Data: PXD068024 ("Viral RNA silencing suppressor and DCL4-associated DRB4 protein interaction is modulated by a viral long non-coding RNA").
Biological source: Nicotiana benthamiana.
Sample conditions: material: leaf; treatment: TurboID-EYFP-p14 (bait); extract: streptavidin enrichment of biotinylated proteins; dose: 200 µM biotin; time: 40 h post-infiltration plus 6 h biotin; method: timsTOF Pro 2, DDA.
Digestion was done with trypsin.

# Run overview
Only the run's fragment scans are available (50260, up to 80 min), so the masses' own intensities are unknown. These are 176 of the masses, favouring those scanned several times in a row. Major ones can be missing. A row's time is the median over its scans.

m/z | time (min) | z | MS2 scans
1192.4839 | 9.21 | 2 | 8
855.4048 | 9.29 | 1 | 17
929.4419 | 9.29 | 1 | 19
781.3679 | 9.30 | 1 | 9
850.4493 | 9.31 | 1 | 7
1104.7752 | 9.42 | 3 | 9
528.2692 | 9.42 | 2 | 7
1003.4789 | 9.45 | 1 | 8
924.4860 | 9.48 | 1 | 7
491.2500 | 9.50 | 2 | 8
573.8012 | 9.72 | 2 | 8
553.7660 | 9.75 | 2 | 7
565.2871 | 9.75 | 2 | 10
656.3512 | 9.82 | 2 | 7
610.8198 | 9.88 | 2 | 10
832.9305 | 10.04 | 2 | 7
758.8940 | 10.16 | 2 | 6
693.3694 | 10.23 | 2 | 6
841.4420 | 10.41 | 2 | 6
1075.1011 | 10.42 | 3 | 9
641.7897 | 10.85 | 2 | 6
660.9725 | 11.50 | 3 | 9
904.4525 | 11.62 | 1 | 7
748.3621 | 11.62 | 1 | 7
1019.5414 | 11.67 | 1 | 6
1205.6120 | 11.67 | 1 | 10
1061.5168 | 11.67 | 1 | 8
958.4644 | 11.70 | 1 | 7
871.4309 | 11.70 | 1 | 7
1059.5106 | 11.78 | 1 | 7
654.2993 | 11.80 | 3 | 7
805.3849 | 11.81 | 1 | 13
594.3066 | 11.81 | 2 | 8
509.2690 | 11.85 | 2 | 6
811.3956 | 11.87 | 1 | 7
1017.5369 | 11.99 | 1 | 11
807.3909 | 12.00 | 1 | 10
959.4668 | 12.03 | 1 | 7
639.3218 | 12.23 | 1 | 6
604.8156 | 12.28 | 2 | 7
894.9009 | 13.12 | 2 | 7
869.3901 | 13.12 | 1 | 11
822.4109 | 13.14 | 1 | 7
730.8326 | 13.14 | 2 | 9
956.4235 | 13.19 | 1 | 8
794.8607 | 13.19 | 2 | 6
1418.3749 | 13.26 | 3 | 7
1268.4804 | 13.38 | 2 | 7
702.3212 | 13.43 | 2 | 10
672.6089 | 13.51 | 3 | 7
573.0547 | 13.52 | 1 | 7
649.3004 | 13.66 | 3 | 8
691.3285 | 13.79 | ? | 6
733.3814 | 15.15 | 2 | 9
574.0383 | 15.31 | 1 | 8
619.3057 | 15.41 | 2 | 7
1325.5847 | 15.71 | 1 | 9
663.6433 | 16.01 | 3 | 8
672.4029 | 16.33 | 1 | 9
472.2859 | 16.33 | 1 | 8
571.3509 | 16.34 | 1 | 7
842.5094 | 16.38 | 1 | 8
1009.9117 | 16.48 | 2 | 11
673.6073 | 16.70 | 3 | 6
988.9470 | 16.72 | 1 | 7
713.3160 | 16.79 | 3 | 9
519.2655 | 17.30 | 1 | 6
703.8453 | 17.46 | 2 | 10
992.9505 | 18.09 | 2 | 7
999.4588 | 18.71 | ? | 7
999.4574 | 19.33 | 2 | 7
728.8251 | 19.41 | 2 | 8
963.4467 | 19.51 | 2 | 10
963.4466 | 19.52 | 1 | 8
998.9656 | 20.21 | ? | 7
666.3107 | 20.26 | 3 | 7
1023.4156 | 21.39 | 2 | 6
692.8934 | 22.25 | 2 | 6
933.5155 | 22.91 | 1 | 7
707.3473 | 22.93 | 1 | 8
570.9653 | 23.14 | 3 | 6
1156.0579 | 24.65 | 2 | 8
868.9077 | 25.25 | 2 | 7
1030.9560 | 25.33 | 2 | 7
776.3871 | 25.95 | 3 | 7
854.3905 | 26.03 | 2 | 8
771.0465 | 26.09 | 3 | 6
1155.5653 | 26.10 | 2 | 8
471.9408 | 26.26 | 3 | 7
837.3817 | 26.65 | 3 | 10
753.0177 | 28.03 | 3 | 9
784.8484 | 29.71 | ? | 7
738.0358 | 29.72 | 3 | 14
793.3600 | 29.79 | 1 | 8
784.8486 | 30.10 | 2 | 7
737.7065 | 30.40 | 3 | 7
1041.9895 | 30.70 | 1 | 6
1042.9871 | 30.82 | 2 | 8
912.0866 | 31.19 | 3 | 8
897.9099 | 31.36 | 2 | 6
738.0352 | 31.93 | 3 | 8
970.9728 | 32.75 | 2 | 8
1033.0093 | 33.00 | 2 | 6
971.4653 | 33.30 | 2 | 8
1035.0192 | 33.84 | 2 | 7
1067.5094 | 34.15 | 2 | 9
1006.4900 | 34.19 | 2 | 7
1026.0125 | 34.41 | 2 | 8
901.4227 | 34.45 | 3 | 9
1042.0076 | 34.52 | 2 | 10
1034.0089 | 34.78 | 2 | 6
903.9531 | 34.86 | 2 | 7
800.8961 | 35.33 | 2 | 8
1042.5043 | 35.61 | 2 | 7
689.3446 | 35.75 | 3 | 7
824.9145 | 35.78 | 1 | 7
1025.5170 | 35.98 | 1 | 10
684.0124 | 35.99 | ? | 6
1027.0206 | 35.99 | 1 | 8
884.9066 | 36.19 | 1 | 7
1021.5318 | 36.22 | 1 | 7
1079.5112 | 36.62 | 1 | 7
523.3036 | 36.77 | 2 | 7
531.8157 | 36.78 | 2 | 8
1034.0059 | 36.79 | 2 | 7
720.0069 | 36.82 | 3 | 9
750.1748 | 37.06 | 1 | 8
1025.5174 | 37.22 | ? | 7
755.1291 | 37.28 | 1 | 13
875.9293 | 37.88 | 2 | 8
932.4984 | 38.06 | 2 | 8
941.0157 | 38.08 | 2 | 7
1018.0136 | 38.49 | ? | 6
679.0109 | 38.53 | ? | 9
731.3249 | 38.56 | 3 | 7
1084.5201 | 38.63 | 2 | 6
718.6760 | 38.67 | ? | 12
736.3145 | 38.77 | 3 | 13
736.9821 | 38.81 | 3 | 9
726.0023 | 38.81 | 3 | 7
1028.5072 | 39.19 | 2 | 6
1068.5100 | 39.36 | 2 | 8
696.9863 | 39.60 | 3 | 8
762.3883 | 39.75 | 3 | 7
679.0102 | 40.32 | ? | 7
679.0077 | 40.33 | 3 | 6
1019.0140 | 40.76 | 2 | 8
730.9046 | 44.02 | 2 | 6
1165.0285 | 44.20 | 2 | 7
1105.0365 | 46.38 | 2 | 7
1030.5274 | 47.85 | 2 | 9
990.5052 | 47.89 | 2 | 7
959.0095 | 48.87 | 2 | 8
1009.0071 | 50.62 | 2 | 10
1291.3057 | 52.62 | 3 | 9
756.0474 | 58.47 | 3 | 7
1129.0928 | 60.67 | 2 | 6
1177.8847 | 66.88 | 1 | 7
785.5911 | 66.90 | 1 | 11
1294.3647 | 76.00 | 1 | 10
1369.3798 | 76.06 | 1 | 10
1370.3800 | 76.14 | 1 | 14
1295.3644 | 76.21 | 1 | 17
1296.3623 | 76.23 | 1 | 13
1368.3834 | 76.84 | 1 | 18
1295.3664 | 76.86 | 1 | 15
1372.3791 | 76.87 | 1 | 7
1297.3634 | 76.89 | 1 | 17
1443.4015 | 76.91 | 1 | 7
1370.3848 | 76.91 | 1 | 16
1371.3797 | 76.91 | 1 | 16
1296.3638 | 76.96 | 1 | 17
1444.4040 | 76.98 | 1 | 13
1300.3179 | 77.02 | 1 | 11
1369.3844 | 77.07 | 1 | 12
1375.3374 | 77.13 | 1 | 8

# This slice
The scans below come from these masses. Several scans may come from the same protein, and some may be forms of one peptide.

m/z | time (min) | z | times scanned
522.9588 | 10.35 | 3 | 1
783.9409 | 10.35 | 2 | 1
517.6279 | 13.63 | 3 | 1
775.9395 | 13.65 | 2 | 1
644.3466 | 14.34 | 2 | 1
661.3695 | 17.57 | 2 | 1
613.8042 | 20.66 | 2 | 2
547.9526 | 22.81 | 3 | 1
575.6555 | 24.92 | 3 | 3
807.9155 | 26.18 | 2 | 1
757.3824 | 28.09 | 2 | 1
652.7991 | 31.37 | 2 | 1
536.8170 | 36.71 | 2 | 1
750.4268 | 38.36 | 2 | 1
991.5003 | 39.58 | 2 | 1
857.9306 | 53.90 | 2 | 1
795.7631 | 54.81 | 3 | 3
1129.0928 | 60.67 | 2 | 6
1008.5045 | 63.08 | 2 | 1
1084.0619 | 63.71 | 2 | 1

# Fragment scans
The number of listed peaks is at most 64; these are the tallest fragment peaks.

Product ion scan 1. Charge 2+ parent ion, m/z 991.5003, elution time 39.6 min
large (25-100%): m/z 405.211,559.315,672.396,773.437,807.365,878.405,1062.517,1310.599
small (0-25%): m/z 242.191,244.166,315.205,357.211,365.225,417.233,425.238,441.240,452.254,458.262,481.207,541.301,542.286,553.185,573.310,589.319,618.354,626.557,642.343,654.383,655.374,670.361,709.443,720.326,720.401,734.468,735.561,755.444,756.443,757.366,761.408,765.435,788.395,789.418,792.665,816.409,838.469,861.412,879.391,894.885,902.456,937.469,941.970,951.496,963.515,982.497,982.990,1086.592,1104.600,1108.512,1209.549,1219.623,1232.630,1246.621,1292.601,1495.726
Marked peaks: 807.37 y8, 1310.60 y13, 878.41 y9, 1062.52 y11, 559.32 b6, 773.44 b8, 672.40 b7, 654.38 b7-H2O, 982.99 precursor-NH3^2, 1086.59 b11-H2O, 1292.60 y13-H2O, 902.46 b9-H2O, 1209.55 y12, 541.30 b6-H2O, 982.50 precursor-H2O^2, 1104.60 b11, 315.21 y3, 720.33 y7, 755.44 b8-H2O, 357.21 internal LTAA, 417.23 b4, 573.31 y6, 244.17 y2
Shortlist:
#1 TTLTAALTM(+15.99)ALASM(+15.99)GNSAPK	99%

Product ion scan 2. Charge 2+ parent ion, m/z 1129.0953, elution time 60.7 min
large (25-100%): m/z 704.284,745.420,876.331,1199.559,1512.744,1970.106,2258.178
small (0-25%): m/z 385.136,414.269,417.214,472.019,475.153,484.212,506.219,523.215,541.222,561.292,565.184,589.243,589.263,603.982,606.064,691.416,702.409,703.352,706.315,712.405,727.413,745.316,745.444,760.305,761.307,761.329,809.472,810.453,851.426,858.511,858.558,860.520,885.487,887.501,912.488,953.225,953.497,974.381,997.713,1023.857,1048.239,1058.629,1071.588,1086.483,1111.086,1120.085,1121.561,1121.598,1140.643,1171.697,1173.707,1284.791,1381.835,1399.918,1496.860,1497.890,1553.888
Marked peaks: 704.28 b7, 1970.11 y19, 745.42 y7, 876.33 b9, 1199.56 b12, 1512.74 b15, 414.27 y4, 541.22 b6, 761.31 b8, 887.50 y17^2, 1553.89 y15, 1058.63 y10, 858.51 y8, 1120.09 precursor-H2O^2, 589.26 internal PVGYGD, 691.42 y13^2, 1381.84 y13, 385.14 b4, 484.21 b5, 1171.70 y11, 727.41 y7-H2O, 523.22 b6-H2O, 1071.59 y21^2, 1284.79 y12, 417.21 internal PVGY, 1086.48 b11, 1496.86 y14
Shortlist:
#1 DGDPVGYGDPLISILPSFPGIK	99%

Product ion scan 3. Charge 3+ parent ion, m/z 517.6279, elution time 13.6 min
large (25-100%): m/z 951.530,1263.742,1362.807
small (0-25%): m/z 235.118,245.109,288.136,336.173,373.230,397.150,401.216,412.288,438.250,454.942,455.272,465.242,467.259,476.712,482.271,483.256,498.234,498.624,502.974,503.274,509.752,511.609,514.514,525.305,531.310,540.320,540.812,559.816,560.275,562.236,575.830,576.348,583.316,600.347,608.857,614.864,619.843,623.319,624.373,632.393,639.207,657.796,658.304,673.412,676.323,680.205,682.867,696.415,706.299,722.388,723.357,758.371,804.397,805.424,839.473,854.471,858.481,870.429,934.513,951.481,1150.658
Marked peaks: 1362.81 y13, 1263.74 y12, 951.53 y9, 575.83 y11^2, 583.32 y5, 482.27 y4, 412.29 internal VLAK, 235.12 internal PH, 467.26 y9-H2O^2, 854.47 y8, 455.27 y13^3 13C, 288.14 b3, 454.94 y13^3, 1150.66 y11, 934.51 y9-NH3, 498.62 y14^3, 401.22 b4, 531.31 y10-H2O^2, 696.42 y6, 540.32 y10^2, 600.35 b6, 465.24 y4-NH3
Shortlist:
#1 GMVLAKPGTITPHTK	99%

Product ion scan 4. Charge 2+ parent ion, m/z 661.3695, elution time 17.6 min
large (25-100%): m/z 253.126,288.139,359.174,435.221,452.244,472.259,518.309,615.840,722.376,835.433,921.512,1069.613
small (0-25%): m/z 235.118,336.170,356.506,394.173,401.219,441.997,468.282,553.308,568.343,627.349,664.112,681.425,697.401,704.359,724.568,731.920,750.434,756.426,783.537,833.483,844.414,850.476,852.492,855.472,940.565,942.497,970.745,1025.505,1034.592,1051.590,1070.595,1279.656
Against scan 3, this peptide measures about 229.14 Da lighter. Shared peaks include scan 3's b3 and b4. Moved by the same mass: scan 3's y4 to 253.13 (y2 here), y9 to 722.38 (y7 here), y11 to 921.51 (y9 here), y12 to 1034.59 (y10 here).
Marked peaks: 722.38 y7, 288.14 b3, 921.51 y9, 253.13 y2, 472.26 b5, 1069.61 b11, 704.36 y7-H2O, 697.40 b7, 401.22 b4, 855.47 b9, 1051.59 b11-H2O, 336.17 y3-H2O, 1034.59 y10, 850.48 y8, 235.12 y2-H2O
Shortlist:
#1 GMVLAKPGTITPH	99%

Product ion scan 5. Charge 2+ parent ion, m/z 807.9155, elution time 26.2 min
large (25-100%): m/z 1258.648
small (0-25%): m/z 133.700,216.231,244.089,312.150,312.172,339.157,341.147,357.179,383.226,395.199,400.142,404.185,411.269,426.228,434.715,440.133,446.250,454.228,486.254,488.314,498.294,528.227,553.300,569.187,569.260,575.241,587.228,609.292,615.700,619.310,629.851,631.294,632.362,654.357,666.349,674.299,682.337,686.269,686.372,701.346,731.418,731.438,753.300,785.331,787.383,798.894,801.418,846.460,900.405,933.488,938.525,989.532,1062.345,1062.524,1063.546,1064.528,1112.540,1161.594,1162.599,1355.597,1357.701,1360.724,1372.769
Marked peaks: 1258.65 y12, 933.49 y9, 686.37 y13^2, 1062.52 y10, 244.09 b3, 357.18 b4, 454.23 b5, 553.30 b6, 846.46 y8, 1162.60 y11 13C, 528.23 internal PVESD, 731.44 y7, 1161.59 y11, 632.36 y6, 682.34 b7, 488.31 y4, 798.89 precursor-H2O^2
Shortlist:
#1 GGELPVESDVSGEVIK	99%

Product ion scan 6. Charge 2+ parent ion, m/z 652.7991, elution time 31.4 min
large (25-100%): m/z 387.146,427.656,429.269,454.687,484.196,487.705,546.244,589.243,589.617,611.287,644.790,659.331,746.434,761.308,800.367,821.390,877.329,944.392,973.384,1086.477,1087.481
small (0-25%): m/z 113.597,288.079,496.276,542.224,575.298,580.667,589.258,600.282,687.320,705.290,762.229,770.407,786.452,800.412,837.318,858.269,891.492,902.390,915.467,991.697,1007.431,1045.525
Marked peaks: 484.20 b5, 1087.48 b11 13C, 1086.48 b11, 973.38 b10, 761.31 b8, 429.27 y4, 821.39 y8, 589.26 internal PVGYGD, 288.08 b3
Shortlist:
#1 DGDPVGYGDPLIS	98%

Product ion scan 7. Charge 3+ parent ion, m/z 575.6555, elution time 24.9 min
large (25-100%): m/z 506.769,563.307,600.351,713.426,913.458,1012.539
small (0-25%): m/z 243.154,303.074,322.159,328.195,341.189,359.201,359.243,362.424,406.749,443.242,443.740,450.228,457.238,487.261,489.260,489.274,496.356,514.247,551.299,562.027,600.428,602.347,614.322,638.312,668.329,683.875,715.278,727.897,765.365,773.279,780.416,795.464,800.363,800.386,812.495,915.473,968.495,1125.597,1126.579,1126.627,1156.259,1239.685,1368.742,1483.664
Marked peaks: 713.43 y6, 600.35 y5, 1012.54 b10, 913.46 b9, 506.77 b10^2, 563.31 b11^2, 487.26 y4, 800.39 b8, 359.20 y3, 812.50 y7, 406.75 y7^2, 341.19 y3-H2O, 457.24 b9^2, 683.88 b13^2, 795.46 y7-NH3, 1125.60 b11, 1368.74 y13, 614.32 b6
Shortlist:
#1 IDKAADEGLVIIQSPR	99%

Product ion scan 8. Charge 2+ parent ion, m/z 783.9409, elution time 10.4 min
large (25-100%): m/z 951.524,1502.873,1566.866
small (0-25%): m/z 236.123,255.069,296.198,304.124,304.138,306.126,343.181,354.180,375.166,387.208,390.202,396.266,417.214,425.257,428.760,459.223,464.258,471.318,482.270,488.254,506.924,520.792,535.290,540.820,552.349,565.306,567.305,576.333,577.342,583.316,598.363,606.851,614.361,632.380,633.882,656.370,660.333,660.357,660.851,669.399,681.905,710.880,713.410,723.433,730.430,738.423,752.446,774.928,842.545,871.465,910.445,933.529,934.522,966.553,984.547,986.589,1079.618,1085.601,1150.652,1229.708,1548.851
Against scan 3, this peptide measures about 16.01 Da heavier. Shared peaks include that scan's y4, y5, y9 and y11. Moved by the same mass: that scan's b4 to 417.21.
Marked peaks: 1566.87 precursor, 951.52 y9, 482.27 y4, 1150.65 y11, 1079.62 y10, 583.32 y5, 488.25 b5, 417.21 b4, 552.35 b6-CH4SO, 774.93 precursor-H2O^2, 632.38 y12^2, 1085.60 b11, 984.55 b10, 681.91 y13^2, 565.31 y5-H2O, 710.88 b14^2, 464.26 y4-H2O, 660.36 b13^2, 871.47 b9
Shortlist:
#1 GM(+15.99)VLAKPGTITPHTK	99%

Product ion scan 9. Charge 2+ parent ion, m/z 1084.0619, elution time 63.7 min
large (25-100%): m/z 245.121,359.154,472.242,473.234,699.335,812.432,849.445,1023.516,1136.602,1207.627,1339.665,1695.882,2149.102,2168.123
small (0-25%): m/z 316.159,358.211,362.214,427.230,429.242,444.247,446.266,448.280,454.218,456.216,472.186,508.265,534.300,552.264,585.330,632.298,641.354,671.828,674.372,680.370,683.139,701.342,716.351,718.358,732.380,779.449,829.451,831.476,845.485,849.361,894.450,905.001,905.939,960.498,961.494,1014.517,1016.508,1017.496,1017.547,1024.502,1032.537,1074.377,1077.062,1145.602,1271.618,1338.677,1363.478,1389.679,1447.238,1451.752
Marked peaks: 359.15 b3, 1207.63 y11, 1695.88 y15, 699.34 b6-NH3, 1023.52 y9, 1136.60 y10, 812.43 b7-NH3, 472.24 b4, 829.45 b7, 446.27 y4, 680.37 y6, 1338.68 y12, 1451.75 y13, 316.16 y3-NH3, 905.00 y16^2, 779.45 y7, 716.35 b6, 444.25 a4, 552.26 b5-NH3, 429.24 y4-NH3, 961.49 b8 13C, 960.50 b8, 358.21 internal LPF
Shortlist:
#1 QTELPFLMAIEDVFSITGR	99%

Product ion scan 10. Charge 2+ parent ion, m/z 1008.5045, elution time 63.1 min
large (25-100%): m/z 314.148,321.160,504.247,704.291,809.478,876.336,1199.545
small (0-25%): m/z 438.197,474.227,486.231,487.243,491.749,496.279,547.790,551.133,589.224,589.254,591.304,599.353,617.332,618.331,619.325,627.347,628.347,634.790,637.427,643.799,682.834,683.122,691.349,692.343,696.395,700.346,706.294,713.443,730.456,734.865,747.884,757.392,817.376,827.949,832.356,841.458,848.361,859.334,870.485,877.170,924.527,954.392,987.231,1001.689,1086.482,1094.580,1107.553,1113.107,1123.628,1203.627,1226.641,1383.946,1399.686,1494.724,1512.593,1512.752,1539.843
Against scan 2, the neutral mass is about 241.18 Da lighter. Recurring here: scan 2's b7, b9, b11, b12 and b15. Shifted by that mass: that scan's y7 to 504.25 (y5 here), y8 to 617.33 (y6 here).
Marked peaks: 504.25 y5, 704.29 b7, 876.34 b9, 1199.55 b12, 486.23 y5-H2O, 637.43 internal PLISIL, 1086.48 b11, 1512.75 b15, 617.33 y6, 1494.72 b15-H2O, 1399.69 b14
Shortlist:
#1 DGDPVGYGDPLISILPSFPG	90%

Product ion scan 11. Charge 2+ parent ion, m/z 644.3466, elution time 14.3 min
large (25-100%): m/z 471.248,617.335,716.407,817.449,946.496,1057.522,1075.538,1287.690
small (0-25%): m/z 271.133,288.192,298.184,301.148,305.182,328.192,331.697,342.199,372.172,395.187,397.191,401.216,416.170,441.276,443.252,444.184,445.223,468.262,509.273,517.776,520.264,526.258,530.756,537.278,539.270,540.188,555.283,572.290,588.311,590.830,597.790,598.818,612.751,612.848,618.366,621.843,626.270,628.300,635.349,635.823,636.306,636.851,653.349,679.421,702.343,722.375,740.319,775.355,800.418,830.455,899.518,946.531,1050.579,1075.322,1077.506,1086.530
Marked peaks: 1287.69 precursor, 946.50 y8, 617.34 y5, 817.45 y7, 1075.54 y9, 716.41 y6, 1057.52 y9-H2O, 471.25 b4, 572.29 b5, 342.20 b3, 653.35 b6-H2O, 635.82 precursor-NH3^2, 800.42 y7-NH3, 443.25 a4, 301.15 internal VNS, 635.35 precursor-H2O^2
Shortlist:
#1 LVEETVNSQLR	99%

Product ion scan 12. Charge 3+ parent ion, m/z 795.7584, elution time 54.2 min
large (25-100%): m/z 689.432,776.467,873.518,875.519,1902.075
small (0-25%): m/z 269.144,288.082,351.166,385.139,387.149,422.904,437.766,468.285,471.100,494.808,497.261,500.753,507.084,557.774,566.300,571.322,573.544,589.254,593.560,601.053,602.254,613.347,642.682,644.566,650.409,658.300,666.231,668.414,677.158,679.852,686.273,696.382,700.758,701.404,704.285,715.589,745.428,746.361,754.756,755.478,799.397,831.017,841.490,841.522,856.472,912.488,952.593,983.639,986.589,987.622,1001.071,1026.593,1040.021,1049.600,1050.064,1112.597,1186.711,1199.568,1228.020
Compared with scan 2, this peptide measures about 128.08 Da heavier. Recurring here: that scan's b4, b7 and b12. Moved by the same mass: that scan's y8 to 986.59 (y9 here), y10 to 1186.71 (y11 here).
Marked peaks: 873.52 y8, 1902.08 y18, 776.47 y7, 689.43 y6, 704.29 b7, 650.41 y12^2, 1049.60 y20^2, 1186.71 y11, 841.49 y16^2, 288.08 b3, 986.59 y9, 755.48 y14^2, 686.27 b7-H2O, 1001.07 y19^2, 385.14 b4, 1199.57 b12
Shortlist:
#1 DGDPVGYGDPLISILPSFPGIKK	99%

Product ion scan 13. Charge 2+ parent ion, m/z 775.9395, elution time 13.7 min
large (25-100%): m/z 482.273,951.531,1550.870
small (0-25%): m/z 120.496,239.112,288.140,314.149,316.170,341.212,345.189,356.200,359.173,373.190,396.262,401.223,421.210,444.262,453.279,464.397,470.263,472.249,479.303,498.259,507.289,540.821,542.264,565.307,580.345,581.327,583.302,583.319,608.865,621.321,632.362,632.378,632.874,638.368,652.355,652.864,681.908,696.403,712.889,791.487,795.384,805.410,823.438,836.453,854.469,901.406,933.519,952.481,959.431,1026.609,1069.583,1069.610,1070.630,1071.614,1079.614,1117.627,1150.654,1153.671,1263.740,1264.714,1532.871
Same neutral mass as scan 3, in a different charge state and at about the same time. The peaks in common include that scan's b4, y4, y5, y6, y8, y9, y11 and y12.
Marked peaks: 1550.87 precursor, 951.53 y9, 482.27 y4, 401.22 b4, 1079.61 y10, 854.47 y8, 1150.65 y11, 583.32 y5, 681.91 y13^2, 565.31 y5-H2O, 288.14 b3, 1263.74 y12, 652.36 b13^2, 933.52 y9-H2O, 696.40 y6, 632.38 y12^2, 239.11 internal HT, 470.26 internal PGTIT, 836.45 y8-H2O, 1069.61 b11
Shortlist:
#1 GMVLAKPGTITPHTK	99%

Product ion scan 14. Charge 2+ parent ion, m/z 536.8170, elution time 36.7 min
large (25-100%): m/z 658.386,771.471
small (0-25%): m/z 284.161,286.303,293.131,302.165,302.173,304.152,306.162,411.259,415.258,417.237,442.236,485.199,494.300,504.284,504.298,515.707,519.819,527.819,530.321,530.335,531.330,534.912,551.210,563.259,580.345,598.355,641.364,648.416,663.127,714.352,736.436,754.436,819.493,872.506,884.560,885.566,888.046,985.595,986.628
Marked peaks: 771.47 y6, 658.39 y5, 415.26 b4, 885.57 y7 13C, 884.56 y7, 530.34 y4, 641.36 y5-NH3, 284.16 b3-H2O, 985.60 y8, 302.17 b3, 754.44 y6-NH3, 527.82 precursor-H2O^2
Shortlist:
#1 STIIQILER	99%

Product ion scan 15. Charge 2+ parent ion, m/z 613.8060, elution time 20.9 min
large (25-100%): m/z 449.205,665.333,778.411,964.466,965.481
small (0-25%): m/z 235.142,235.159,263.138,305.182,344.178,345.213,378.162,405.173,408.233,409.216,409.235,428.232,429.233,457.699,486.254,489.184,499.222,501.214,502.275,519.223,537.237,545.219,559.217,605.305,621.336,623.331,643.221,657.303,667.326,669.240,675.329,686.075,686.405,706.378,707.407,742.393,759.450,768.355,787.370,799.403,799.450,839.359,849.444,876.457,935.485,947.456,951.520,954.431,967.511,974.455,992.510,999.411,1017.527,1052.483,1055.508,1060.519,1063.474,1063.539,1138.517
Marked peaks: 964.47 y8, 449.21 b4, 778.41 y6, 665.33 y5, 378.16 b3, 1063.54 y9, 263.14 b2, 947.46 y8-NH3, 235.14 a2, 605.31 precursor-NH3^2, 405.17 internal QEF, 1063.47 b9-NH3, 849.44 y7
Shortlist:
#1 YVDAIQEFNK	99%

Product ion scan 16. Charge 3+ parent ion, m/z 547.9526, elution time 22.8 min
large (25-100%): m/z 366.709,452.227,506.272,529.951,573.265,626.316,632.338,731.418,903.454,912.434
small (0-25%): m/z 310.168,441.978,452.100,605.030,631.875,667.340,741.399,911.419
Marked peaks: 632.34 b5, 626.32 y5, 452.23 b8^2, 903.45 b8, 731.42 b6
Shortlist:
#1 KDQIFVGDISTQYK	90%

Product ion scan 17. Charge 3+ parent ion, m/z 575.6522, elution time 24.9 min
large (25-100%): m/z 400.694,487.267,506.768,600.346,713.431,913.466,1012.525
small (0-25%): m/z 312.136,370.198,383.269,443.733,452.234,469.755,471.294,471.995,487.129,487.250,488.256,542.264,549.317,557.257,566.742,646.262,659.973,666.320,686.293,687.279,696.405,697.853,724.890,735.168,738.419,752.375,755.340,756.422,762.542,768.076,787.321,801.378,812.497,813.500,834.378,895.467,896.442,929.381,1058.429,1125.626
Same precursor as scan 7 and at about the same time. The peaks in common include scan 7's b9, b10, b10^2, y4, y5, y6 and y7.
Marked peaks: 600.35 y5, 913.47 b9, 713.43 y6, 487.27 y4, 1012.53 b10, 400.69 b8^2, 506.77 b10^2, 895.47 b9-H2O, 812.50 y7, 1125.63 b11, 696.41 y6-NH3, 896.44 b9-NH3
Shortlist:
#1 IDKAADEGLVIIQSPR	90%

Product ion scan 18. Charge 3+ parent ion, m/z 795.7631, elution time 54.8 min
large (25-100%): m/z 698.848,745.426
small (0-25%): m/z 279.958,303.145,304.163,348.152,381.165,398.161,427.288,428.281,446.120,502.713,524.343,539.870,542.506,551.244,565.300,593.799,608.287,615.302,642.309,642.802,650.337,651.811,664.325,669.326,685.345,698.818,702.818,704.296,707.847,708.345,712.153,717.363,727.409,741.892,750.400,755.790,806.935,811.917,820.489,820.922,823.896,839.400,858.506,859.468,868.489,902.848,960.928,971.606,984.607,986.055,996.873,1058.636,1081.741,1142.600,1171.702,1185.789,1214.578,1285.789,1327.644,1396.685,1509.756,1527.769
Relative to scan 2, this peptide measures about 128.09 Da heavier. Recurring here: scan 2's y7, y8, y10 and y11. Shifted by that mass: that scan's b6 to 669.33 (b7 here), b11 to 1214.58 (b12 here), b12 to 1327.64 (b13 here).
Marked peaks: 745.43 y7, 698.85 b14-H2O^2, 1509.76 b15-H2O, 858.51 y8, 1058.64 y10, 1396.69 b14-H2O, 664.33 b13^2, 1214.58 b12, 971.61 y9, 524.34 internal PLISI, 502.71 b10^2, 811.92 b16-H2O^2, 708.35 b14^2 13C, 727.41 y7-H2O, 820.92 b16^2, 707.85 b14^2, 551.24 b11^2, 669.33 b7, 427.29 internal LISI, 1171.70 y11, 1327.64 b13, 1527.77 b15, 398.16 b4-H2O
Shortlist:
#1 KDGDPVGYGDPLISILPSFPGIK	90%

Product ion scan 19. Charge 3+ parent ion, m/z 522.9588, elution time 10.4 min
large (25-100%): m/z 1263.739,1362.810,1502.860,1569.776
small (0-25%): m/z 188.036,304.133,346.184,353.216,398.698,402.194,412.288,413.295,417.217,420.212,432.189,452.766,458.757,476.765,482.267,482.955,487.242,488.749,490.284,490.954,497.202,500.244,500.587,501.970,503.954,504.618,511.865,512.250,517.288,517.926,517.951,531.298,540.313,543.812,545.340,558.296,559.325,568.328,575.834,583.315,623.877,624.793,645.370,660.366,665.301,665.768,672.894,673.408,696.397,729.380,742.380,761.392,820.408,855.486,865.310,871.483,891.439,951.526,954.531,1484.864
Same neutral mass as scan 8, at another charge and at about the same time. The peaks in common include that scan's b4, b9, b13^2, y4, y5 and y9.
Marked peaks: 1362.81 y13, 1263.74 y12, 575.83 y11^2, 951.53 y9, 583.32 y5, 482.27 y4, 304.13 b3, 517.29 precursor-NH3^3, 503.95 y14^3, 696.40 y6, 417.22 b4, 540.31 y10^2, 660.37 b13^2, 672.89 y13-H2O^2, 353.22 b4-CH4SO, 871.48 b9
Shortlist:
#1 GM(+15.99)VLAKPGTITPHTK	99%

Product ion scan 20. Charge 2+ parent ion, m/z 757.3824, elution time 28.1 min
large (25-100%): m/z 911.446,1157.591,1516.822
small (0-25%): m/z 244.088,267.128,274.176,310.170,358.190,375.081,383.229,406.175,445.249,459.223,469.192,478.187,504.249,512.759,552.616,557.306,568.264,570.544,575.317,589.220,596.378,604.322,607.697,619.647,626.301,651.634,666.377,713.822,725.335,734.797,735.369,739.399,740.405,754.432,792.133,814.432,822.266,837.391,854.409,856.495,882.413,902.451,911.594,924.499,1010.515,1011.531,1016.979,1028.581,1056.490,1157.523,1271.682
Marked peaks: 911.45 y8, 1157.59 y10, 1010.52 y9, 244.09 b2, 504.25 b4, 310.17 y2, 837.39 y7-NH3, 854.41 y7, 739.40 y6
Shortlist:
#1 DQIFVGDISTQYK	99%

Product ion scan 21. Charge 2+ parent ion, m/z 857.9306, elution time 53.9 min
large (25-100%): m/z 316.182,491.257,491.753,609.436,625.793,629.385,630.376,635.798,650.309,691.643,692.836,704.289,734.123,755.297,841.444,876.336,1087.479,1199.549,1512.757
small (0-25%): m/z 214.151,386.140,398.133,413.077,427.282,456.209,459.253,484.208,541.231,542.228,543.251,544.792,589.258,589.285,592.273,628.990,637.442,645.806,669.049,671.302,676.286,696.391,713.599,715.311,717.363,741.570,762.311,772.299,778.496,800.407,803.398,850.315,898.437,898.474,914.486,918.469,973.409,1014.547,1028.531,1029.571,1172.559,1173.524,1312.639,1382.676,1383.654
Against scan 10, this peptide measures about 301.15 Da lighter. Recurring here: scan 10's b7, b9, b12 and b15. Shifted by that mass: scan 10's y6 to 316.18 (y3 here).
Marked peaks: 876.34 b9, 704.29 b7, 1512.76 b15, 316.18 y3, 629.39 y6, 1199.55 b12, 973.41 b10, 541.23 b6, 456.21 a5, 589.26 internal PVGYGD, 484.21 b5
Shortlist:
#1 DGDPVGYGDPLISILPS	99%

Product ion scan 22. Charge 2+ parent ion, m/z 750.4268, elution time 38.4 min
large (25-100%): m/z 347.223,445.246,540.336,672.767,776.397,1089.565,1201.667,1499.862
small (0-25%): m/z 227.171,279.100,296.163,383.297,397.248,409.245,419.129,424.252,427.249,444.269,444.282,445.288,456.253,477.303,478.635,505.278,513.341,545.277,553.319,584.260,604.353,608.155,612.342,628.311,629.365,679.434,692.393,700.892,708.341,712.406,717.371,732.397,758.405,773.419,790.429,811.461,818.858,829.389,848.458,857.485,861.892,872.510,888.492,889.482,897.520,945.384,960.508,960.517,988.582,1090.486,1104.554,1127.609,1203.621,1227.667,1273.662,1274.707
Marked peaks: 1089.57 y10, 776.40 y7, 347.22 y3, 540.34 b5, 445.25 y8^2, 960.52 y9, 227.17 b2, 889.48 y8, 1273.66 y12, 427.25 y4-NH3, 444.28 y4, 612.34 y6-NH3, 629.37 y6, 545.28 y10^2
Shortlist:
#1 LLALEALM(+15.99)ANPSIK	99%

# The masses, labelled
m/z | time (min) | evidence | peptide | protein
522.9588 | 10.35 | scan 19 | GM(+15.99)VLAKPGTITPHTK | TUFB (or a close relative)
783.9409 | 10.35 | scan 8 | GM(+15.99)VLAKPGTITPHTK | TUFB (or a close relative)
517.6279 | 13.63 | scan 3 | GMVLAKPGTITPHTK | TUFB (or a close relative)
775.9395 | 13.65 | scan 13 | GMVLAKPGTITPHTK | TUFB (or a close relative)
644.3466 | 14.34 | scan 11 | LVEETVNSQLR | Eukaryotic translation initiation factor 3 subunit L (A0A1U7X6P0)
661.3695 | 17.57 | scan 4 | GMVLAKPGTITPH | TUFB (or a close relative)
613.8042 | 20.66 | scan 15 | YVDAIQEFNK | Eukaryotic translation initiation factor 3 subunit L (A0A1U7X6P0)
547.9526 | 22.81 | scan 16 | KDQIFVGDISTQYK | Voltage-dependent anion-selective channel protein (A0A1U7YHH9)
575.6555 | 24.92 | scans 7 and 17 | IDKAADEGLVIIQSPR | Biotin carboxyl carrier protein of acetyl-CoA carboxylase 1, chloroplastic-like (A0A1U7X5P9)
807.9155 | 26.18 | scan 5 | GGELPVESDVSGEVIK | Biotin carboxyl carrier protein of acetyl-CoA carboxylase 1, chloroplastic-like (A0A1U7X5P9)
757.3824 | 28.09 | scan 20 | DQIFVGDISTQYK | Voltage-dependent anion-selective channel protein (A0A1U7YHH9)
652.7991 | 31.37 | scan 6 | DGDPVGYGDPLIS | Biotin carboxyl carrier protein of acetyl-CoA carboxylase 1, chloroplastic-like (A0A1U7X5P9)
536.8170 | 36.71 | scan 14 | STIIQILER | Eukaryotic translation initiation factor 3 subunit L (A0A1U7X6P0)
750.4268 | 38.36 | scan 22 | LLALEALM(+15.99)ANPSIK | TUFB (or a close relative)
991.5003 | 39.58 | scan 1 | TTLTAALTM(+15.99)ALASM(+15.99)GNSAPK | TUFB (or a close relative)
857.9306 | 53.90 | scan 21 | DGDPVGYGDPLISILPS | Biotin carboxyl carrier protein of acetyl-CoA carboxylase 1, chloroplastic-like (A0A1U7X5P9)
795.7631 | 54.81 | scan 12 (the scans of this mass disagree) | DGDPVGYGDPLISILPSFPGIKK | Biotin carboxyl carrier protein of acetyl-CoA carboxylase 1, chloroplastic-like (A0A1U7X5P9)
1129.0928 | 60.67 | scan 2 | DGDPVGYGDPLISILPSFPGIK | Biotin carboxyl carrier protein of acetyl-CoA carboxylase 1, chloroplastic-like (A0A1U7X5P9)
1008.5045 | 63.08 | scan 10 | DGDPVGYGDPLISILPSFPG | Biotin carboxyl carrier protein of acetyl-CoA carboxylase 1, chloroplastic-like (A0A1U7X5P9)
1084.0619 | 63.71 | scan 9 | QTELPFLMAIEDVFSITGR | TUFB (or a close relative)

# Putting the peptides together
- Scans 1, 3, 4, 8, 9, 13, 19 and 22: 5 peptides of Elongation factor TuB, chloroplastic (TUFB, Q43364, Nicotiana sylvestris). These scans cover residues 102-121, 252-265, 292-310 and 376-390 of its 485 residues. Each could also come from a close relative.
- Scans 2, 5, 6, 7, 10, 12, 17, 18 and 21: 8 peptides of Biotin carboxyl carrier protein of acetyl-CoA carboxylase 1, chloroplastic-like (LOC104235388, A0A1U7X5P9, Nicotiana sylvestris). These scans cover residues 263-278, 316-331 and 335-358 of its 360 residues.
- Scans 11, 14 and 15: 3 peptides of Eukaryotic translation initiation factor 3 subunit L (LOC104230924, A0A1U7X6P0, Nicotiana sylvestris). These scans cover residues 192-200, 286-295 and 339-349 of its 517 residues.
- Scans 16 and 20: 2 peptides of Voltage-dependent anion-selective channel protein (LOC104244534, A0A1U7YHH9, Nicotiana sylvestris). These scans cover residues 48-61 of its 276 residues.